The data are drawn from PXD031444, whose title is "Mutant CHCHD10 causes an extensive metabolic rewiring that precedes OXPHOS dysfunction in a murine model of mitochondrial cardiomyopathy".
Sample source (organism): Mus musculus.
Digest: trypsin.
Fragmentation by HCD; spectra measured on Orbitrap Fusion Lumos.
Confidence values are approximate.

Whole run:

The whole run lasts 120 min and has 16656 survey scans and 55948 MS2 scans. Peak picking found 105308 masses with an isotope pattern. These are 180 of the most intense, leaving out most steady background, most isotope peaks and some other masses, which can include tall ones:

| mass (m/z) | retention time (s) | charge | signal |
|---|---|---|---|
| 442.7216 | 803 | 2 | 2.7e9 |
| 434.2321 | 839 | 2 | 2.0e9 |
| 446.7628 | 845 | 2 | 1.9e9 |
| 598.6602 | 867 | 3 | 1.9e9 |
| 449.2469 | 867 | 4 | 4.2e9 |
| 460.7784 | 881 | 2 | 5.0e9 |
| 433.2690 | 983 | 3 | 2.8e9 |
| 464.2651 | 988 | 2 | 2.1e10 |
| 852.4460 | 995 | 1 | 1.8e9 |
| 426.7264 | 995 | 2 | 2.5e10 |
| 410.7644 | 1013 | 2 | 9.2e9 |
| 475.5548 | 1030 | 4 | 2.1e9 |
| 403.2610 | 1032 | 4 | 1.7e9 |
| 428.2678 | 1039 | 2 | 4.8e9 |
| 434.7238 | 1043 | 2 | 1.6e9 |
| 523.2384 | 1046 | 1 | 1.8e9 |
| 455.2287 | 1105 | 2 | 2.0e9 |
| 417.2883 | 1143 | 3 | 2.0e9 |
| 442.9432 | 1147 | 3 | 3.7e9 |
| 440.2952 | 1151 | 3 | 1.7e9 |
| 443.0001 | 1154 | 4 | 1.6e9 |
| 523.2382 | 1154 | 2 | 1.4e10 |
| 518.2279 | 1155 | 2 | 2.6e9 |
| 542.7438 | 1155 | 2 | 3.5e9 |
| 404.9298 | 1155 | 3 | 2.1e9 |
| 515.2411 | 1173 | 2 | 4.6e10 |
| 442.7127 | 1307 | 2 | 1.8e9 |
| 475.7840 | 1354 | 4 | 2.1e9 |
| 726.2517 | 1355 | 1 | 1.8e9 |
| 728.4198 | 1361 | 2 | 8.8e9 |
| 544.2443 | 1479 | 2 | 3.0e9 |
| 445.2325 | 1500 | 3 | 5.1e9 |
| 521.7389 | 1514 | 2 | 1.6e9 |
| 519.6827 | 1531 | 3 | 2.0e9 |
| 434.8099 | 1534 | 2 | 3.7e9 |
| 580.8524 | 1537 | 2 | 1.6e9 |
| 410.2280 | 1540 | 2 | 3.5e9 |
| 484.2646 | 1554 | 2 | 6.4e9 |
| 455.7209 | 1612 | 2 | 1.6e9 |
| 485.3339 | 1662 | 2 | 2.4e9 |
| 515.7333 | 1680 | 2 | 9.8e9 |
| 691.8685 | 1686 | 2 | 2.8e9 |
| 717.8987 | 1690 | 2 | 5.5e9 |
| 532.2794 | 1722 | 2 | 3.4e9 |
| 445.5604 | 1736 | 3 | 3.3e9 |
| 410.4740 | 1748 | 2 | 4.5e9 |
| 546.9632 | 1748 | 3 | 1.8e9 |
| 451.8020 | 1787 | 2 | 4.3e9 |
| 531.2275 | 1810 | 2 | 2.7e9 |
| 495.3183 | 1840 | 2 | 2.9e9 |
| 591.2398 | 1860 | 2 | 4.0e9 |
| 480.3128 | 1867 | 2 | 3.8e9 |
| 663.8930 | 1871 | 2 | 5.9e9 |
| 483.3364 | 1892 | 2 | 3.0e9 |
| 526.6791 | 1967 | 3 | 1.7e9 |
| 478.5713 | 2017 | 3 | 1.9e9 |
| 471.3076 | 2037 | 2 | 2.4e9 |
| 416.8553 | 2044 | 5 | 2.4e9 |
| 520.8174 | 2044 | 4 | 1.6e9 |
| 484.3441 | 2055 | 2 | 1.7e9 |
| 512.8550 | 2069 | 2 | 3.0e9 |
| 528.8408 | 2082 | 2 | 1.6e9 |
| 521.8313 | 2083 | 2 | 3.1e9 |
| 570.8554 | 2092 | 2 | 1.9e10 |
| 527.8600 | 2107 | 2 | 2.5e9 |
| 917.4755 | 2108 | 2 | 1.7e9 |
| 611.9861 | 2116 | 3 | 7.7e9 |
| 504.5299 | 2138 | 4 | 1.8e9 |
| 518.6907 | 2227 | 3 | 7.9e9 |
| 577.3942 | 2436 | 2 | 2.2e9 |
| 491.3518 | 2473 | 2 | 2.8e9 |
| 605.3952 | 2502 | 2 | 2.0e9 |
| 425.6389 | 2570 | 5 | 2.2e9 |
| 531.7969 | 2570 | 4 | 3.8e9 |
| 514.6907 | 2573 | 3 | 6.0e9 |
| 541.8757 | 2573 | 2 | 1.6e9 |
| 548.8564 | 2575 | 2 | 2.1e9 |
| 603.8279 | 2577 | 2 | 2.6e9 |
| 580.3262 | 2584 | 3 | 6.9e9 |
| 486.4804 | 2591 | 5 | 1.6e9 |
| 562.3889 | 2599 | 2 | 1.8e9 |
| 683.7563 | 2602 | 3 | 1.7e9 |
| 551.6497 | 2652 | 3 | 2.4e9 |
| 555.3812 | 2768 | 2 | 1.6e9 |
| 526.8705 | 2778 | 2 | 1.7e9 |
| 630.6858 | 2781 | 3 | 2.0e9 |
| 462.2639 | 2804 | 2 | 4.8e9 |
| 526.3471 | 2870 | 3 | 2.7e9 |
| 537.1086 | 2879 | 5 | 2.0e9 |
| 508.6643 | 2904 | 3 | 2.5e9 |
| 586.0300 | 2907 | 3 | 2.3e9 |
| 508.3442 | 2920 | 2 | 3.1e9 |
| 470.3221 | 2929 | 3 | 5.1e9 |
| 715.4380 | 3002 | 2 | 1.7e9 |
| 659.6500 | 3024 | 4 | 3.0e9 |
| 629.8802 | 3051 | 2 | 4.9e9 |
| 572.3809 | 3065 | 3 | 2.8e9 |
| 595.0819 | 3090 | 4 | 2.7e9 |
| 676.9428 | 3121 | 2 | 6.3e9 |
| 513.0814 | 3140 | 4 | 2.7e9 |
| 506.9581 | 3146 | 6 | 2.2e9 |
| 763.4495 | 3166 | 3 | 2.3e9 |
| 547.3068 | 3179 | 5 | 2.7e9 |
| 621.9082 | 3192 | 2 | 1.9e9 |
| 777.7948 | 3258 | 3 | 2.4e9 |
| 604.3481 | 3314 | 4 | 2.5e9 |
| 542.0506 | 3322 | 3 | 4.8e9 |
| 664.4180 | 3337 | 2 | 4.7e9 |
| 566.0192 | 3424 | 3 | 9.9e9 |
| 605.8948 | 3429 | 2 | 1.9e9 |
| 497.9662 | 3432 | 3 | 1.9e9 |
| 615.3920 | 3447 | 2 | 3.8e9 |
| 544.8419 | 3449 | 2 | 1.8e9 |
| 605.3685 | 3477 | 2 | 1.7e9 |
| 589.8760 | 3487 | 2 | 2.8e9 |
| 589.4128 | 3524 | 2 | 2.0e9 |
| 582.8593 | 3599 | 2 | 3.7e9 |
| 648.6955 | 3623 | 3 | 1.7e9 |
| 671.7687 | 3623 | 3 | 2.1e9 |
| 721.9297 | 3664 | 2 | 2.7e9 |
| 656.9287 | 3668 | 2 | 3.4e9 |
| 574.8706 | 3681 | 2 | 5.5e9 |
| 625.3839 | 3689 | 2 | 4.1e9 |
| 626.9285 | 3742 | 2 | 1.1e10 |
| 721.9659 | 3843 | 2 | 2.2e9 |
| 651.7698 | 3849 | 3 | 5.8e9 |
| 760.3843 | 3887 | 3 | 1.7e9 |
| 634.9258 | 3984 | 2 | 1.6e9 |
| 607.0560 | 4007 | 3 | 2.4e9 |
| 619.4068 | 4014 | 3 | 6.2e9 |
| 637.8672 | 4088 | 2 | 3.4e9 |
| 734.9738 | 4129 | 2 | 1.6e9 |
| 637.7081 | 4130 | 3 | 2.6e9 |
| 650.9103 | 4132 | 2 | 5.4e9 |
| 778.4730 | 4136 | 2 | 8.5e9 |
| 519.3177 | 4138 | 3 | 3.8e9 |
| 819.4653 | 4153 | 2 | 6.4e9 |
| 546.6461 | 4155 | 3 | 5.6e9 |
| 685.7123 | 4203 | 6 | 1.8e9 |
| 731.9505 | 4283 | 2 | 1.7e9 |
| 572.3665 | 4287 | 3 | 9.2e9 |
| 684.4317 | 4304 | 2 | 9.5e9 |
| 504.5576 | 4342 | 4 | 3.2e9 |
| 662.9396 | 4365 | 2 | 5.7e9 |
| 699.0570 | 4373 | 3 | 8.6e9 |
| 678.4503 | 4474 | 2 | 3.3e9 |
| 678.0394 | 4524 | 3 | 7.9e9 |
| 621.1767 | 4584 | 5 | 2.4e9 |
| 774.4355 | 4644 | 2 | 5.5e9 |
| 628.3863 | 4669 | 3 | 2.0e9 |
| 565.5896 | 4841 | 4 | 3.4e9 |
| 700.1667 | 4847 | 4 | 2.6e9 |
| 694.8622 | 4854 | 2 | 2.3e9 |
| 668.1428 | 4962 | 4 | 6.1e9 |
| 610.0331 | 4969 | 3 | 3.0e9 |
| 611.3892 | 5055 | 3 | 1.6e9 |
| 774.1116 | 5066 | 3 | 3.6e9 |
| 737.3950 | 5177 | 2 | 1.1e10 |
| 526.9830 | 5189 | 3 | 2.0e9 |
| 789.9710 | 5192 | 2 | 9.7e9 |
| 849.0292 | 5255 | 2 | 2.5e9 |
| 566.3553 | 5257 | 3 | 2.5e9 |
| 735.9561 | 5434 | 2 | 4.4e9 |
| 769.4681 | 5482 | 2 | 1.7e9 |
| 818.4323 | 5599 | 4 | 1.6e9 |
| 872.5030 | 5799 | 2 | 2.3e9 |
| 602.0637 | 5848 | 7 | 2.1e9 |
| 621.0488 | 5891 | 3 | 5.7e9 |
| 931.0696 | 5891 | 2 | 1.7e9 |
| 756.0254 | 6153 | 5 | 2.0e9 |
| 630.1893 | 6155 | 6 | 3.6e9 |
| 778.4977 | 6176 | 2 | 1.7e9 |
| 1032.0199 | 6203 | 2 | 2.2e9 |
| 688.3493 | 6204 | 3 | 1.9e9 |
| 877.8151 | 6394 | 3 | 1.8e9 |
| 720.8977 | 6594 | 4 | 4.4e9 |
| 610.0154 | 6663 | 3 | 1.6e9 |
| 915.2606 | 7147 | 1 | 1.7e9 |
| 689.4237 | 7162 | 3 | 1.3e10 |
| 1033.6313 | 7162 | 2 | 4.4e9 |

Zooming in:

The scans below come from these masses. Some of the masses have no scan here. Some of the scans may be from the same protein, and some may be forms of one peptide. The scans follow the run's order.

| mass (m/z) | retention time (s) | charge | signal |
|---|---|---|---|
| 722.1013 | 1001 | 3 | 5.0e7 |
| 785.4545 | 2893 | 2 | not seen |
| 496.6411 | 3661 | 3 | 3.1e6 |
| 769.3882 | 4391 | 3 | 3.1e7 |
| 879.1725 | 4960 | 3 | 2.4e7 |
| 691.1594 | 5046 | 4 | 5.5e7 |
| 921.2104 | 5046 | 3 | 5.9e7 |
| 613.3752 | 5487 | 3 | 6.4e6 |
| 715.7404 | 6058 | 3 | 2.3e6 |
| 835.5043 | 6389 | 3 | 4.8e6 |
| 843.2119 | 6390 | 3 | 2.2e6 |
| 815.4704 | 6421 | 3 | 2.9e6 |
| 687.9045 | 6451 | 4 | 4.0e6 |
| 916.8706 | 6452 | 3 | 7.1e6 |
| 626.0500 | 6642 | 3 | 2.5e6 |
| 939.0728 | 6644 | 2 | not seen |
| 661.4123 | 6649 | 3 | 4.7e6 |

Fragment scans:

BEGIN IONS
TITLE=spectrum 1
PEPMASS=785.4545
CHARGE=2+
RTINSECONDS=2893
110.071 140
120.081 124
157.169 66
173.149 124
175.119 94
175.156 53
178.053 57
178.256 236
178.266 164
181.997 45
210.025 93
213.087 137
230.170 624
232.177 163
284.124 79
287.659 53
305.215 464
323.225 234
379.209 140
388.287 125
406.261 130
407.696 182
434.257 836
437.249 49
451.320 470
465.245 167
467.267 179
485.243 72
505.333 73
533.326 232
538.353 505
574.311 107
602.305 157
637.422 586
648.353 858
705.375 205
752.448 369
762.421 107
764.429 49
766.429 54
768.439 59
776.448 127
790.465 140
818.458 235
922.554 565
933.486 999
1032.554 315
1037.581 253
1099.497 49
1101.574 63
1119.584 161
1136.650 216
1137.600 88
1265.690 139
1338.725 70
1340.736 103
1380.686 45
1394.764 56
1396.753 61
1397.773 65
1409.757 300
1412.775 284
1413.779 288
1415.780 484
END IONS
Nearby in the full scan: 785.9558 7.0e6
Potential peptides:
1. [+304.2071]-EVDGLDVSK[+304.2071] [99%]
Peak identities:
933.486 b6
648.353 b3
434.257 b1
637.422 y3
922.554 y6
538.353 y2
451.320 y1
305.215 tag ion
752.448 y4
1032.554 b7
1037.581 y7
818.458 b5
533.326 b2
1136.650 y8
705.375 b4
1119.584 b8
790.465 a5
406.261 a1
776.448 precursor-H2O^2
505.333 a2
1101.574 b8-H2O

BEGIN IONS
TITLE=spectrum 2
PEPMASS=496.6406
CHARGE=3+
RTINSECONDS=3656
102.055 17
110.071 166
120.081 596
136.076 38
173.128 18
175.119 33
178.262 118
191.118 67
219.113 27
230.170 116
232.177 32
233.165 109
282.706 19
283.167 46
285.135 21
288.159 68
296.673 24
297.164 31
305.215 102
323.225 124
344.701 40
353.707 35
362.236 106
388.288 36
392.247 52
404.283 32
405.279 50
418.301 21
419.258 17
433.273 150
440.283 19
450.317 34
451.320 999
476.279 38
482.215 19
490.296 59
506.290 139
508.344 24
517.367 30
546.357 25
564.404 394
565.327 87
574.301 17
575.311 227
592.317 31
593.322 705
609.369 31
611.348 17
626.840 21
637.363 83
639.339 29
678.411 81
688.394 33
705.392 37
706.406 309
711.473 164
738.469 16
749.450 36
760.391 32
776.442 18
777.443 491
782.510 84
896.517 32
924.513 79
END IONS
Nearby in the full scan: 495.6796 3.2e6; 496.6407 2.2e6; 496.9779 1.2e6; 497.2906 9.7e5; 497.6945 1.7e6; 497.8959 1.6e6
Potential peptides:
1. [+304.2071]-SNSLAFIK[+304.2071] [99%]
Peak identities:
451.320 y1
593.322 b3
120.081 immonium F
777.443 b5
564.404 y2
706.406 b4
575.311 b3-H2O
711.473 y3
506.290 b2
305.215 tag ion
565.327 a3
782.510 y4
678.411 a4
924.513 b6
191.118 int AF-CO
392.247 b1
749.450 a5
688.394 b4-H2O
896.517 a6
219.113 int AF
282.706 y2^2

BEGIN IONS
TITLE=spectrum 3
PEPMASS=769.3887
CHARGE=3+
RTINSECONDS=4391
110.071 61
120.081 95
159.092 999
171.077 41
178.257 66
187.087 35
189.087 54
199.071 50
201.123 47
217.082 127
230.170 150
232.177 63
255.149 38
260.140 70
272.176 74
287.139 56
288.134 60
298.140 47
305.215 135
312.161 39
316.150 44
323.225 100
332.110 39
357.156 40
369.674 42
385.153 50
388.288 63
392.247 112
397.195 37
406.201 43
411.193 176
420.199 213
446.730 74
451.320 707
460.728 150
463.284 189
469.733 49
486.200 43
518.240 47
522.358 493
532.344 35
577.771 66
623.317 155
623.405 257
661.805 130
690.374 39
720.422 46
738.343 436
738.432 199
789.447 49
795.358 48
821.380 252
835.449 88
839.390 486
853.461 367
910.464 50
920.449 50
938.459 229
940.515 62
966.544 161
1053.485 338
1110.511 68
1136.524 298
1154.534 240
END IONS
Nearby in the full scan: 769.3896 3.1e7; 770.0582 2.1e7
Potential peptides:
1. [+304.2071]-SAC[+57.0215]DTVDTWLDDTAK[+304.2071] [99%]
Peak identities:
159.092 immonium W
451.320 y1
522.358 y2
839.390 b5
738.343 b4
853.461 y5
1053.485 b7
1136.524 b8-H2O
623.405 y3
821.380 b5-H2O
1154.534 b8
938.459 b6
738.432 y4
463.284 b2
966.544 y6
623.317 b3
305.215 tag ion
217.082 int DT
392.247 b1
835.449 y5-H2O
260.140 int TW-CO
288.134 int TW
189.087 int DT-CO
910.464 a6
920.449 b6-H2O
199.071 int DT-H2O
201.123 int TV
298.140 int DTV-H2O
720.422 y4-H2O
316.150 int DTV
332.110 int DDT

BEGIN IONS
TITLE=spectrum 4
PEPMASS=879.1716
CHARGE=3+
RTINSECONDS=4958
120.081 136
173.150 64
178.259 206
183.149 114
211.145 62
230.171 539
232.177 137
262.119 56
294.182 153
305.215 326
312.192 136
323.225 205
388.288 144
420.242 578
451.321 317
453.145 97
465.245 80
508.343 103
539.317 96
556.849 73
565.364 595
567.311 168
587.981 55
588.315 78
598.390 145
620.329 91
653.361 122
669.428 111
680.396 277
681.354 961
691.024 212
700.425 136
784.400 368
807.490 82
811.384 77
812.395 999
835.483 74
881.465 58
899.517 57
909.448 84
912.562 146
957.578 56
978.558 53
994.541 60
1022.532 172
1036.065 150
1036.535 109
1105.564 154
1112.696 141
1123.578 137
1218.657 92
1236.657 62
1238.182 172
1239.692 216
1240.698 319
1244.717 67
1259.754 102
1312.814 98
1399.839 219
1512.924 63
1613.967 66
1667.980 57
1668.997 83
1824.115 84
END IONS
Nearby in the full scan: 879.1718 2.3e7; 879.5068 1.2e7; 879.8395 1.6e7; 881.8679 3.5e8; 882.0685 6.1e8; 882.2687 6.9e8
Potential peptides:
1. [+304.2071]-DFNMPLTISSLK[+304.2071]DGGK[+304.2071] [99%]
Peak identities:
812.395 b4
681.354 b3
565.364 y3
420.242 b1
784.400 a4
305.215 tag ion
451.321 y1
680.396 y4
1399.839 y8
1022.532 b6
567.311 b2
1105.564 b7-H2O
294.182 int PLT-H2O
1036.065 b13^2
912.562 y12^2
1112.696 y5
1123.578 b7
312.192 int PLT
700.425 y8^2
120.081 immonium F
653.361 a3
183.149 int PL-CO
508.343 y2
1312.814 y7
539.317 a2
1218.657 b8-H2O
909.448 b5
1824.115 y12
807.490 y10^2
556.849 y5^2
1613.967 y10
1512.924 y9
1236.657 b8
211.145 int PL
994.541 a6
262.119 int FN
978.558 b12^2

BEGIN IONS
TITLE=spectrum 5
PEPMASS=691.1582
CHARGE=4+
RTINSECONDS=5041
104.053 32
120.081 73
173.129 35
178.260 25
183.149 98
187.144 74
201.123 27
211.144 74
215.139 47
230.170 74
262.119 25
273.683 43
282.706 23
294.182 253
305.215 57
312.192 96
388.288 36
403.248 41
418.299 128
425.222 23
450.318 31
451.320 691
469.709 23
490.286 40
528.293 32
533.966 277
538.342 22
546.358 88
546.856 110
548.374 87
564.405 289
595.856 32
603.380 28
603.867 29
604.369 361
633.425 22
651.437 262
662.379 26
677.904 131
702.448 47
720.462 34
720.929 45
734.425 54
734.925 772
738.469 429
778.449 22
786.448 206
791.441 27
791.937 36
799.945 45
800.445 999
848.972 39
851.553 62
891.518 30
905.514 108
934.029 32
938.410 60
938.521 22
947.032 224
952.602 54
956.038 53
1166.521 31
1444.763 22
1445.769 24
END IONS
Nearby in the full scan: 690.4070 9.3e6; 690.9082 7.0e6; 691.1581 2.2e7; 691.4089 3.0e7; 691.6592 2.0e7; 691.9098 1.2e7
Potential peptides:
1. [+304.2071]-LQGGK[+304.2071]DFNMPLTISSLK[+304.2071] [99%]
Peak identities:
800.445 b9^2
734.925 b8^2
451.320 y1
738.469 y4
604.369 b6^2
564.405 y2
651.437 y3
294.182 int PLT-H2O
947.032 b12-H2O^2
677.904 b7^2
418.299 b1
546.856 b5^2
905.514 b11^2
183.149 int PL-CO
312.192 int PLT
546.358 b2
211.144 int PL
187.144 int LT-CO
120.081 immonium F
851.553 y5
305.215 tag ion
952.602 y6
956.038 b12^2
215.139 int LT
848.972 b10^2
791.937 b9-NH3^2
173.129 int IS-CO
720.462 y4-H2O
104.053 immonium M
595.856 b6-NH3^2
603.380 b3
791.441 b9-H2O^2
201.123 int IS
662.379 int GGK[+304.2071]D
262.119 int FN
282.706 y2^2
538.342 b5-NH3^2
633.425 y3-H2O

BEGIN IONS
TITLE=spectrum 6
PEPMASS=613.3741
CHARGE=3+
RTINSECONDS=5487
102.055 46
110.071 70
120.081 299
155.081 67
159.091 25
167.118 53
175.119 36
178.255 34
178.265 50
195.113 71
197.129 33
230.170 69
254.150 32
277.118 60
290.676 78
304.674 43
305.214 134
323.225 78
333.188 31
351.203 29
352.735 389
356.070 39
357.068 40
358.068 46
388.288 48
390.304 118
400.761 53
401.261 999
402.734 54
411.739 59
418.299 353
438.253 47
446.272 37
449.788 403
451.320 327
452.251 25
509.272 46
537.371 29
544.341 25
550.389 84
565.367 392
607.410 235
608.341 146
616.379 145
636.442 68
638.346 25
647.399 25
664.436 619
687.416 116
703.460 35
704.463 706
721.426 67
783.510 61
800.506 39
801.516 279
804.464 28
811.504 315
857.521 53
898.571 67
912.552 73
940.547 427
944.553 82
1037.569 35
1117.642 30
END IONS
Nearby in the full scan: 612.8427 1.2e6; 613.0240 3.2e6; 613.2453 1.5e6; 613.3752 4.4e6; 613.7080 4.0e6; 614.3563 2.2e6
Potential peptides:
1. [+304.2071]-IFVFEPPPGVK[+304.2071] [99%]
Peak identities:
401.261 y5^2
704.463 y4
664.436 b3
940.547 b5
449.788 y6^2
565.367 b2
352.735 y4^2
418.299 b1
451.320 y1
811.504 b4
120.081 immonium F
801.516 y5
607.410 y3
305.214 tag ion
390.304 a1
550.389 y2
912.552 a5
195.113 int PP
636.442 a3
155.081 int PG
898.571 y6
783.510 a4
277.118 int FE
167.118 int PP-CO
102.055 immonium E
254.150 int PGV
537.371 a2
351.203 int PPGV
Probably co-isolated: [+304.2071]-M[+15.9949]GVITASGLAGLLSAR/3 at m/z 613.02, with y1 175.119, y3 333.188, y4 446.272, b2 509.272, b3 608.341, y6 616.379, y7 687.416, b4 721.426, y9 857.521, y10 944.553, b8 1037.569

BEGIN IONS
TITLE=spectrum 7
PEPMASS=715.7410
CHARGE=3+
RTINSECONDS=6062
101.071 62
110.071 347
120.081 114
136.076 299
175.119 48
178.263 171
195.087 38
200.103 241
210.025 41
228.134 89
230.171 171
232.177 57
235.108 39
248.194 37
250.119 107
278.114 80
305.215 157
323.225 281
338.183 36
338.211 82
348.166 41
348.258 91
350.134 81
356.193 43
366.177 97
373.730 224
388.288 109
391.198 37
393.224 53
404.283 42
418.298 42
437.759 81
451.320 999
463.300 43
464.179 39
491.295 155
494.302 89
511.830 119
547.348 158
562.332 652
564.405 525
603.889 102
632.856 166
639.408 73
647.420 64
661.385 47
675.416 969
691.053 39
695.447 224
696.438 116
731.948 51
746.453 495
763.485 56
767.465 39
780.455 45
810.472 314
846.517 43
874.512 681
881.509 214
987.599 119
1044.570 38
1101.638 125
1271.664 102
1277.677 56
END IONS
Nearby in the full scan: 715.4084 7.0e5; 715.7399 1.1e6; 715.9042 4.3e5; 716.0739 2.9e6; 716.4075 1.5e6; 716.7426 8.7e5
Potential peptides:
1. [+304.2071]-WAIAQLNYADMLK[+304.2071] [99%]
Peak identities:
451.320 y1
675.416 b3
874.512 b5
562.332 b2
564.405 y2
746.453 b4
810.472 y4
136.076 immonium Y
200.103 int AQ
695.447 y3
881.509 y5
305.215 tag ion
491.295 b1
1101.638 b7
987.599 b6
250.119 int NY-CO
228.134 int LN
350.134 int YAD
278.114 int NY
647.420 a3
101.071 immonium Q
356.193 int QLN
463.300 a1
846.517 a5
235.108 int YA
464.179 int NYAD
1044.570 y6
391.198 int LNY

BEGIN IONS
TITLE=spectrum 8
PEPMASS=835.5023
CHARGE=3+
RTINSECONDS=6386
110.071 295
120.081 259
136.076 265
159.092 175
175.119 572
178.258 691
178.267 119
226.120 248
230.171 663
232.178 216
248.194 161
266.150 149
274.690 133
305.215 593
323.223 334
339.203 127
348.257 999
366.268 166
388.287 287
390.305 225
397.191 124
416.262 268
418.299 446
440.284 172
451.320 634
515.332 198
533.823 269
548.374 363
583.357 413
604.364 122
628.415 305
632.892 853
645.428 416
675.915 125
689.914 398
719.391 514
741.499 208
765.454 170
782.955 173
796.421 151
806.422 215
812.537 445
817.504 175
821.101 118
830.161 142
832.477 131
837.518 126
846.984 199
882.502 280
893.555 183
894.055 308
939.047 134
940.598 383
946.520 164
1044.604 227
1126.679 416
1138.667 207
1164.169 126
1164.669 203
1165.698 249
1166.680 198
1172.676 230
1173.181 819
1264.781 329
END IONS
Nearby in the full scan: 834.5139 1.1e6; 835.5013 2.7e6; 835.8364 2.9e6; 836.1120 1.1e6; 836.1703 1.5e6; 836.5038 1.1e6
Potential peptides:
1. [+304.2071]-LGEDLNK[+304.2071]WQALLVQIR [99%]
Peak identities:
305.215 tag ion
175.119 y1
719.391 b4
418.299 b1
812.537 y7
1126.679 y9
689.914 b7^2
940.598 y8
894.055 y12^2+i
628.415 y5
882.502 b10^2
416.262 y3
1165.698 b15^2
390.305 a1
741.499 y6
846.984 b9^2
515.332 y4
893.555 y12^2
159.092 immonium W
782.955 b8^2
946.520 b6
939.047 b11^2
832.477 b5
604.364 b3

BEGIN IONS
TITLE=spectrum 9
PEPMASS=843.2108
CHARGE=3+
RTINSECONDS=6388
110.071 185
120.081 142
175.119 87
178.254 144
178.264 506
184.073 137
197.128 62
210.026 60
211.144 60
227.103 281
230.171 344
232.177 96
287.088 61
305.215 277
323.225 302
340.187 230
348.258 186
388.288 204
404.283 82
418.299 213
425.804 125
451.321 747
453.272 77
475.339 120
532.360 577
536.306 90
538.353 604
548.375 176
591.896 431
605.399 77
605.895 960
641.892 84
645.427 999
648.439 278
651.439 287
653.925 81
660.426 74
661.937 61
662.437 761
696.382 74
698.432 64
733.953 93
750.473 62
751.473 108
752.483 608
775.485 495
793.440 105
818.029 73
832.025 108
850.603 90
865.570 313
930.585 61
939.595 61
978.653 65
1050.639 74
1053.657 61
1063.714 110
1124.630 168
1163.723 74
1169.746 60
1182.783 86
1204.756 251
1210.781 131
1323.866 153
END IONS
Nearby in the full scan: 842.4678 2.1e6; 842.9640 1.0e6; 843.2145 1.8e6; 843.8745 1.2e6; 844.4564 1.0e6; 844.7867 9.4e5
Potential peptides:
1. [+304.2071]-LK[+304.2071]VNFLPEIITLSK[+304.2071] [99%]
Peak identities:
605.895 b5^2
662.437 b6^2
451.321 y1
752.483 y4
538.353 y2
532.360 b4^2
775.485 b8^2
865.570 y5
651.439 y3
227.103 int PE
305.215 tag ion
1204.756 y8
340.187 int LPE
418.299 b1
1323.866 b6
120.081 immonium F
1210.781 b5
425.804 b2^2
475.339 b3^2
1063.714 b4
832.025 b9^2
850.603 b2
1182.783 a5
653.925 b6-NH3^2
453.272 int LPEI
978.653 y6
930.585 b11-NH3^2
211.144 int LP

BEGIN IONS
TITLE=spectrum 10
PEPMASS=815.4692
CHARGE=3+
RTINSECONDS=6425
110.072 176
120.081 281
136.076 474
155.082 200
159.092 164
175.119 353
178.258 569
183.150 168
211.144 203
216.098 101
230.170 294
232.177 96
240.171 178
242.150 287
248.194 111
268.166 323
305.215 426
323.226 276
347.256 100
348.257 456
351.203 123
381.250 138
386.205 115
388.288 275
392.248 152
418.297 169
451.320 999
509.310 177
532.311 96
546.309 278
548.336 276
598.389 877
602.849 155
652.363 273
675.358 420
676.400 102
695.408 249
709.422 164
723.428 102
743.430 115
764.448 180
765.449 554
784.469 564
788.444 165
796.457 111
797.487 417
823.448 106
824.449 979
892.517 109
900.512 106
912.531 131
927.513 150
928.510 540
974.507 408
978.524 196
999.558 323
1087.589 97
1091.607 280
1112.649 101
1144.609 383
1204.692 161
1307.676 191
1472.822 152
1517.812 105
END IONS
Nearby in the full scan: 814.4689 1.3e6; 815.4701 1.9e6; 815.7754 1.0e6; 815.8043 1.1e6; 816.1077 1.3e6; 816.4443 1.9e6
Potential peptides:
1. DK[+304.2071]FEPGILQLSQWFK[+304.2071] [99%]
Peak identities:
451.320 y1
824.449 b4
598.389 y2
784.469 y3
305.215 tag ion
268.166 int PGI
999.558 y5
120.081 immonium F
1091.607 b7
546.309 b7^2
548.336 b2
695.408 b3
978.524 b6
509.310 int PGILQ
159.092 immonium W
709.422 int K[+304.2071]FE
1204.692 b8
602.849 b8^2
381.250 int PGIL
912.531 y4
796.457 a4
723.428 b10^2
1112.649 y6

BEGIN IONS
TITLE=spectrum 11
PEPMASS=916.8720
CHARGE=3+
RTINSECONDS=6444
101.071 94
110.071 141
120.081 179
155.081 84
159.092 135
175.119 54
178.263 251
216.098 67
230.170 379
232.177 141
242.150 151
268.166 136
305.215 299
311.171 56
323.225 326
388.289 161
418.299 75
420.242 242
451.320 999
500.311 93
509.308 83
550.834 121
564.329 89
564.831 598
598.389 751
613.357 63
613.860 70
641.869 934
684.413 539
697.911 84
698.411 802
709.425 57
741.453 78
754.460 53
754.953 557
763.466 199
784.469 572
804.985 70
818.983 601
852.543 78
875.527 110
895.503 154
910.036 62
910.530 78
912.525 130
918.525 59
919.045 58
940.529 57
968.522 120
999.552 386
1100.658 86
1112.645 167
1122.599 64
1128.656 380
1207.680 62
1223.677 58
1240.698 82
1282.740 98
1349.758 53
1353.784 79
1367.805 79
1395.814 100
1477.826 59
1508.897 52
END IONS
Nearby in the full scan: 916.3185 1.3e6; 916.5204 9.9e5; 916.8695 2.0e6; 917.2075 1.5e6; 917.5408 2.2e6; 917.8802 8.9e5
Compared with scan 10, this peptide measures about 304.21 Da heavier. The peaks in common include scan 10's y1, y2, y3, y4, y5 and y6. Moved by the same mass, divided by the ion's charge: that scan's b2 to 852.543, b4 to 1128.656, b6 to 1282.740, b7 to 1395.814, b7^2 to 698.411.
Potential peptides:
1. [+304.2071]-DK[+304.2071]FEPGILQLSQWFK[+304.2071] [99%]
Peak identities:
451.320 y1
641.869 b6^2
698.411 b7^2
598.389 y2
818.983 b9^2
564.831 b4^2
784.469 y3
754.953 b8^2
999.552 y5
1128.656 b4
305.215 tag ion
420.242 b1
120.081 immonium F
1112.645 y6
895.503 y4-NH3
242.150 int LQ
268.166 int PGI
159.092 immonium W
912.525 y4
875.527 b10^2
1395.814 b7
1282.740 b6
101.071 immonium Q
500.311 b3^2
1100.658 a4
155.081 int PG
509.308 int PGILQ
1240.698 y7
1353.784 y8
852.543 b2
910.530 b11-NH3^2
613.860 b5^2+i
216.098 int SQ
613.357 b5^2
910.036 b11-H2O^2
1223.677 y7-NH3
919.045 b11^2
709.425 int K[+304.2071]FE
1508.897 b8

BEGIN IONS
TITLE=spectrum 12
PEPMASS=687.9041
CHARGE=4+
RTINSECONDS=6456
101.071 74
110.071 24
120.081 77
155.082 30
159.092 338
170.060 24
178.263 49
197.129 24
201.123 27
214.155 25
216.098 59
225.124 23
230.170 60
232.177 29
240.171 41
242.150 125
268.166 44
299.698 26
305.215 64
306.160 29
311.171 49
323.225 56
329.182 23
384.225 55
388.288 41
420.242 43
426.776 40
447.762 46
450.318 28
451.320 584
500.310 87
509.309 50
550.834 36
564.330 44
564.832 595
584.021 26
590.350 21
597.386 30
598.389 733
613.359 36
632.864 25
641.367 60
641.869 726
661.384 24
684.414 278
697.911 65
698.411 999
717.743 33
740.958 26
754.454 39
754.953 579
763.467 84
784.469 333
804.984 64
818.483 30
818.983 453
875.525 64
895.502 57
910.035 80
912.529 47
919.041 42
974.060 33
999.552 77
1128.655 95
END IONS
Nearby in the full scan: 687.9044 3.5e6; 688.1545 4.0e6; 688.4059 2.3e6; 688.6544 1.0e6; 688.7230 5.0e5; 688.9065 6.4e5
The same neutral mass as scan 11, at another charge and at about the same time. The peaks in common include scan 11's b9^2, b10^2, b11^2, y1, y2, y3, y4 and y5.
Potential peptides:
1. [+304.2071]-DK[+304.2071]FEPGILQLSQWFK[+304.2071] [99%]
Peak identities:
698.411 b7^2
598.389 y2
641.869 b6^2
564.832 b4^2
451.320 y1
754.953 b8^2
818.983 b9^2
159.092 immonium W
784.469 y3
242.150 int LQ
1128.655 b4
500.310 b3^2
910.035 b11-H2O^2
999.552 y5
120.081 immonium F
101.071 immonium Q
875.525 b10^2
305.215 tag ion
216.098 int SQ
895.502 y4-NH3
384.225 y3-NH3^2
509.309 int PGILQ
311.171 int QLS-H2O
912.529 y4
268.166 int PGI
420.242 b1
919.041 b11^2
426.776 b2^2
613.359 b5^2
974.060 b12-H2O^2
155.082 int PG
201.123 int LS
299.698 y2^2
214.155 int LQ-CO
632.864 b6-H2O^2
329.182 int QLS

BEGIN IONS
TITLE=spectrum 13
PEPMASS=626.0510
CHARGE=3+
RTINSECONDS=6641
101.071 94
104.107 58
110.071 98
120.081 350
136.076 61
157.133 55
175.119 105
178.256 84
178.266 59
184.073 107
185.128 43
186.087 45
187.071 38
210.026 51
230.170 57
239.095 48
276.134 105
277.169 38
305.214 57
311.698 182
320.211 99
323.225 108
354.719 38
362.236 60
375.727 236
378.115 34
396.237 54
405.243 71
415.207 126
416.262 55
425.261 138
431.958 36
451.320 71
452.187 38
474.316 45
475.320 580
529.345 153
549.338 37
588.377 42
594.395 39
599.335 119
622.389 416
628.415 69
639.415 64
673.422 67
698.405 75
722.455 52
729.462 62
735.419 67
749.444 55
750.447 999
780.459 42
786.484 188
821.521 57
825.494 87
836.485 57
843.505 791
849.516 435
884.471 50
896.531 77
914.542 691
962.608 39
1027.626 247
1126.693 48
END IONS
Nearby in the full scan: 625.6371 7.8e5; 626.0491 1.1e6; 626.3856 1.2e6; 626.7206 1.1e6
Potential peptides:
1. [+304.2071]-GLFQVLAGGTVLQLR [99%]
Peak identities:
750.447 b4
843.505 y8
914.542 y9
475.320 b2
849.516 b5
622.389 b3
120.081 immonium F
1027.626 y10
786.484 y7
529.345 y4
276.134 int FQ
175.119 y1
101.071 immonium Q
825.494 y8-H2O
896.531 y9-H2O
628.415 y5
729.462 y6
362.236 b1
305.214 tag ion
821.521 a5
157.133 int LA-CO
749.444 y14-NH3^2
416.262 y3
722.455 a4
1126.693 y11
186.087 int AGG
185.128 int LA
594.395 a3
962.608 b6

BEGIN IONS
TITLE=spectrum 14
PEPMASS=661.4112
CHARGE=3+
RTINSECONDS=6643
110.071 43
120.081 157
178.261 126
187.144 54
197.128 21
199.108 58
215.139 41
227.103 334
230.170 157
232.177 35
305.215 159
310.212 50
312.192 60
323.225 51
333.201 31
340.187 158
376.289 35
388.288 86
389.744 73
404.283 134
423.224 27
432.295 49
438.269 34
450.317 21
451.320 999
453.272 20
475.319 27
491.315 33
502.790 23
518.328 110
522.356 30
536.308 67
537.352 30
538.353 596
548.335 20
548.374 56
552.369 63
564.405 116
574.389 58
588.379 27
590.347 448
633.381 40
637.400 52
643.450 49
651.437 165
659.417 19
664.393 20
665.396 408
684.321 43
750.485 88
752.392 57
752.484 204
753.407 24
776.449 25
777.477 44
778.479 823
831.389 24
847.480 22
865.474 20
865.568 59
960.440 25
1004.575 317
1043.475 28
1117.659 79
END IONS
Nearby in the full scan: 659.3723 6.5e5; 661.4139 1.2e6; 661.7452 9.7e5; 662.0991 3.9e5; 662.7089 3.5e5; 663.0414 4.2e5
Against scan 9, this peptide measures about 545.40 Da lighter. Shared peaks include that scan's y1, y2, y3, y4 and y5. Shifted by that mass: that scan's b4 to 518.328 (b2 here), b5 to 665.396 (b3 here), b6 to 778.479 (b4 here).
Potential peptides:
1. [+304.2071]-VNFLPEIITLSK[+304.2071] [99%]
Peak identities:
451.320 y1
778.479 b4
538.353 y2
665.396 b3
227.103 int PE
1004.575 b6
752.484 y4
651.437 y3
305.215 tag ion
340.187 int LPE
120.081 immonium F
404.283 b1
518.328 b2
750.485 a4
1117.659 b7
865.568 y5
199.108 int PE-CO
187.144 int IT-CO
637.400 a3
215.139 int IT
376.289 a1
197.128 int IT-H2O
453.272 int LPEI
659.417 y9^2

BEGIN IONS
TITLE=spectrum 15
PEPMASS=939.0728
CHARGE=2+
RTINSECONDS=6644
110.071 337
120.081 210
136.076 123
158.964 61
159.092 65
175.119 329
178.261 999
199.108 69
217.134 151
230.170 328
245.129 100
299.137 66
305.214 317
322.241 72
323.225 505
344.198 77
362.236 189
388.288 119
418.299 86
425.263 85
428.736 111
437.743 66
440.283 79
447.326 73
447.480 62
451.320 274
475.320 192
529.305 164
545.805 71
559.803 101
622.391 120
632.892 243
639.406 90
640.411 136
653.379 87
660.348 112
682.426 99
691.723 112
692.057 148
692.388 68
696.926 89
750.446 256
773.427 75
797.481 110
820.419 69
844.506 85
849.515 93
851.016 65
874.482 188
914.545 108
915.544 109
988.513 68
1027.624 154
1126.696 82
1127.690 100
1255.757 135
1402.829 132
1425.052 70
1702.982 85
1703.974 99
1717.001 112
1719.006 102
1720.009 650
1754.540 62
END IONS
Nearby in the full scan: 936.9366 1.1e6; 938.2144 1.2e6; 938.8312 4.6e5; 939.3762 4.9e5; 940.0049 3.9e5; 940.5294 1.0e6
Potential peptides:
1. [+304.2071]-GLFQVLAGGTVLQLR selected as M+1 [99%]
Peak identities:
175.119 y1
305.214 tag ion
750.446 b4
120.081 immonium F
475.320 b2
362.236 b1
1027.624 y10
622.391 b3
915.544 y9+i
914.545 y9
849.515 b5
1126.696 y11
447.326 a2

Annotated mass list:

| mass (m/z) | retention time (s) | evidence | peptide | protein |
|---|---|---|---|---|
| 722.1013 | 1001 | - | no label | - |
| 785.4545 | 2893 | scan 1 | [+304.2071]-EVDGLDVSK[+304.2071] | Dync1h1 |
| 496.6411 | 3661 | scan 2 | [+304.2071]-SNSLAFIK[+304.2071] | Dync1h1 |
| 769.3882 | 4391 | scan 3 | [+304.2071]-SAC[+57.0215]DTVDTWLDDTAK[+304.2071] | Dync1h1 |
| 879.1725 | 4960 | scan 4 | [+304.2071]-DFNMPLTISSLK[+304.2071]DGGK[+304.2071] | Pdlim5 |
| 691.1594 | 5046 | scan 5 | [+304.2071]-LQGGK[+304.2071]DFNMPLTISSLK[+304.2071] | Pdlim5 |
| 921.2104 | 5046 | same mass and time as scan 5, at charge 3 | [+304.2071]-LQGGK[+304.2071]DFNMPLTISSLK[+304.2071] | Pdlim5 |
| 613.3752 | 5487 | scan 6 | [+304.2071]-IFVFEPPPGVK[+304.2071] | Dync1h1 |
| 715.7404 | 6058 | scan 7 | [+304.2071]-WAIAQLNYADMLK[+304.2071] | Dync1h1 |
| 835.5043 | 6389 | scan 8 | [+304.2071]-LGEDLNK[+304.2071]WQALLVQIR | Dync1h1 |
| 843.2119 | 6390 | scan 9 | [+304.2071]-LK[+304.2071]VNFLPEIITLSK[+304.2071] | Dync1h1 |
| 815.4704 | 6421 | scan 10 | DK[+304.2071]FEPGILQLSQWFK[+304.2071] | Ptgr2 |
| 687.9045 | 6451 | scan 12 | [+304.2071]-DK[+304.2071]FEPGILQLSQWFK[+304.2071] | Ptgr2 |
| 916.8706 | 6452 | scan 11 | [+304.2071]-DK[+304.2071]FEPGILQLSQWFK[+304.2071] | Ptgr2 |
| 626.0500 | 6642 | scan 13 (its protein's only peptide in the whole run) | [+304.2071]-GLFQVLAGGTVLQLR | C1qa (rests on one peptide) |
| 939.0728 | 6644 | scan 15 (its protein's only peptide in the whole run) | [+304.2071]-GLFQVLAGGTVLQLR selected as M+1 | C1qa (rests on one peptide) |
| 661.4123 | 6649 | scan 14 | [+304.2071]-VNFLPEIITLSK[+304.2071] | Dync1h1 |

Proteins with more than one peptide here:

- Scans 1, 2, 3, 6, 7, 8, 9 and 14: 8 peptides of Cytoplasmic dynein 1 heavy chain 1 (Dync1h1, Q9JHU4). These scans cover residues 111-118, 530-538, 733-746, 1070-1085, 3393-3405, 4142-4152 and 4212-4226 of its 4644 residues.
- Scans 4 and 5: 2 peptides of PDZ and LIM domain protein 5 (Pdlim5, Q8CI51). These scans cover residues 18-38 of its 591 residues.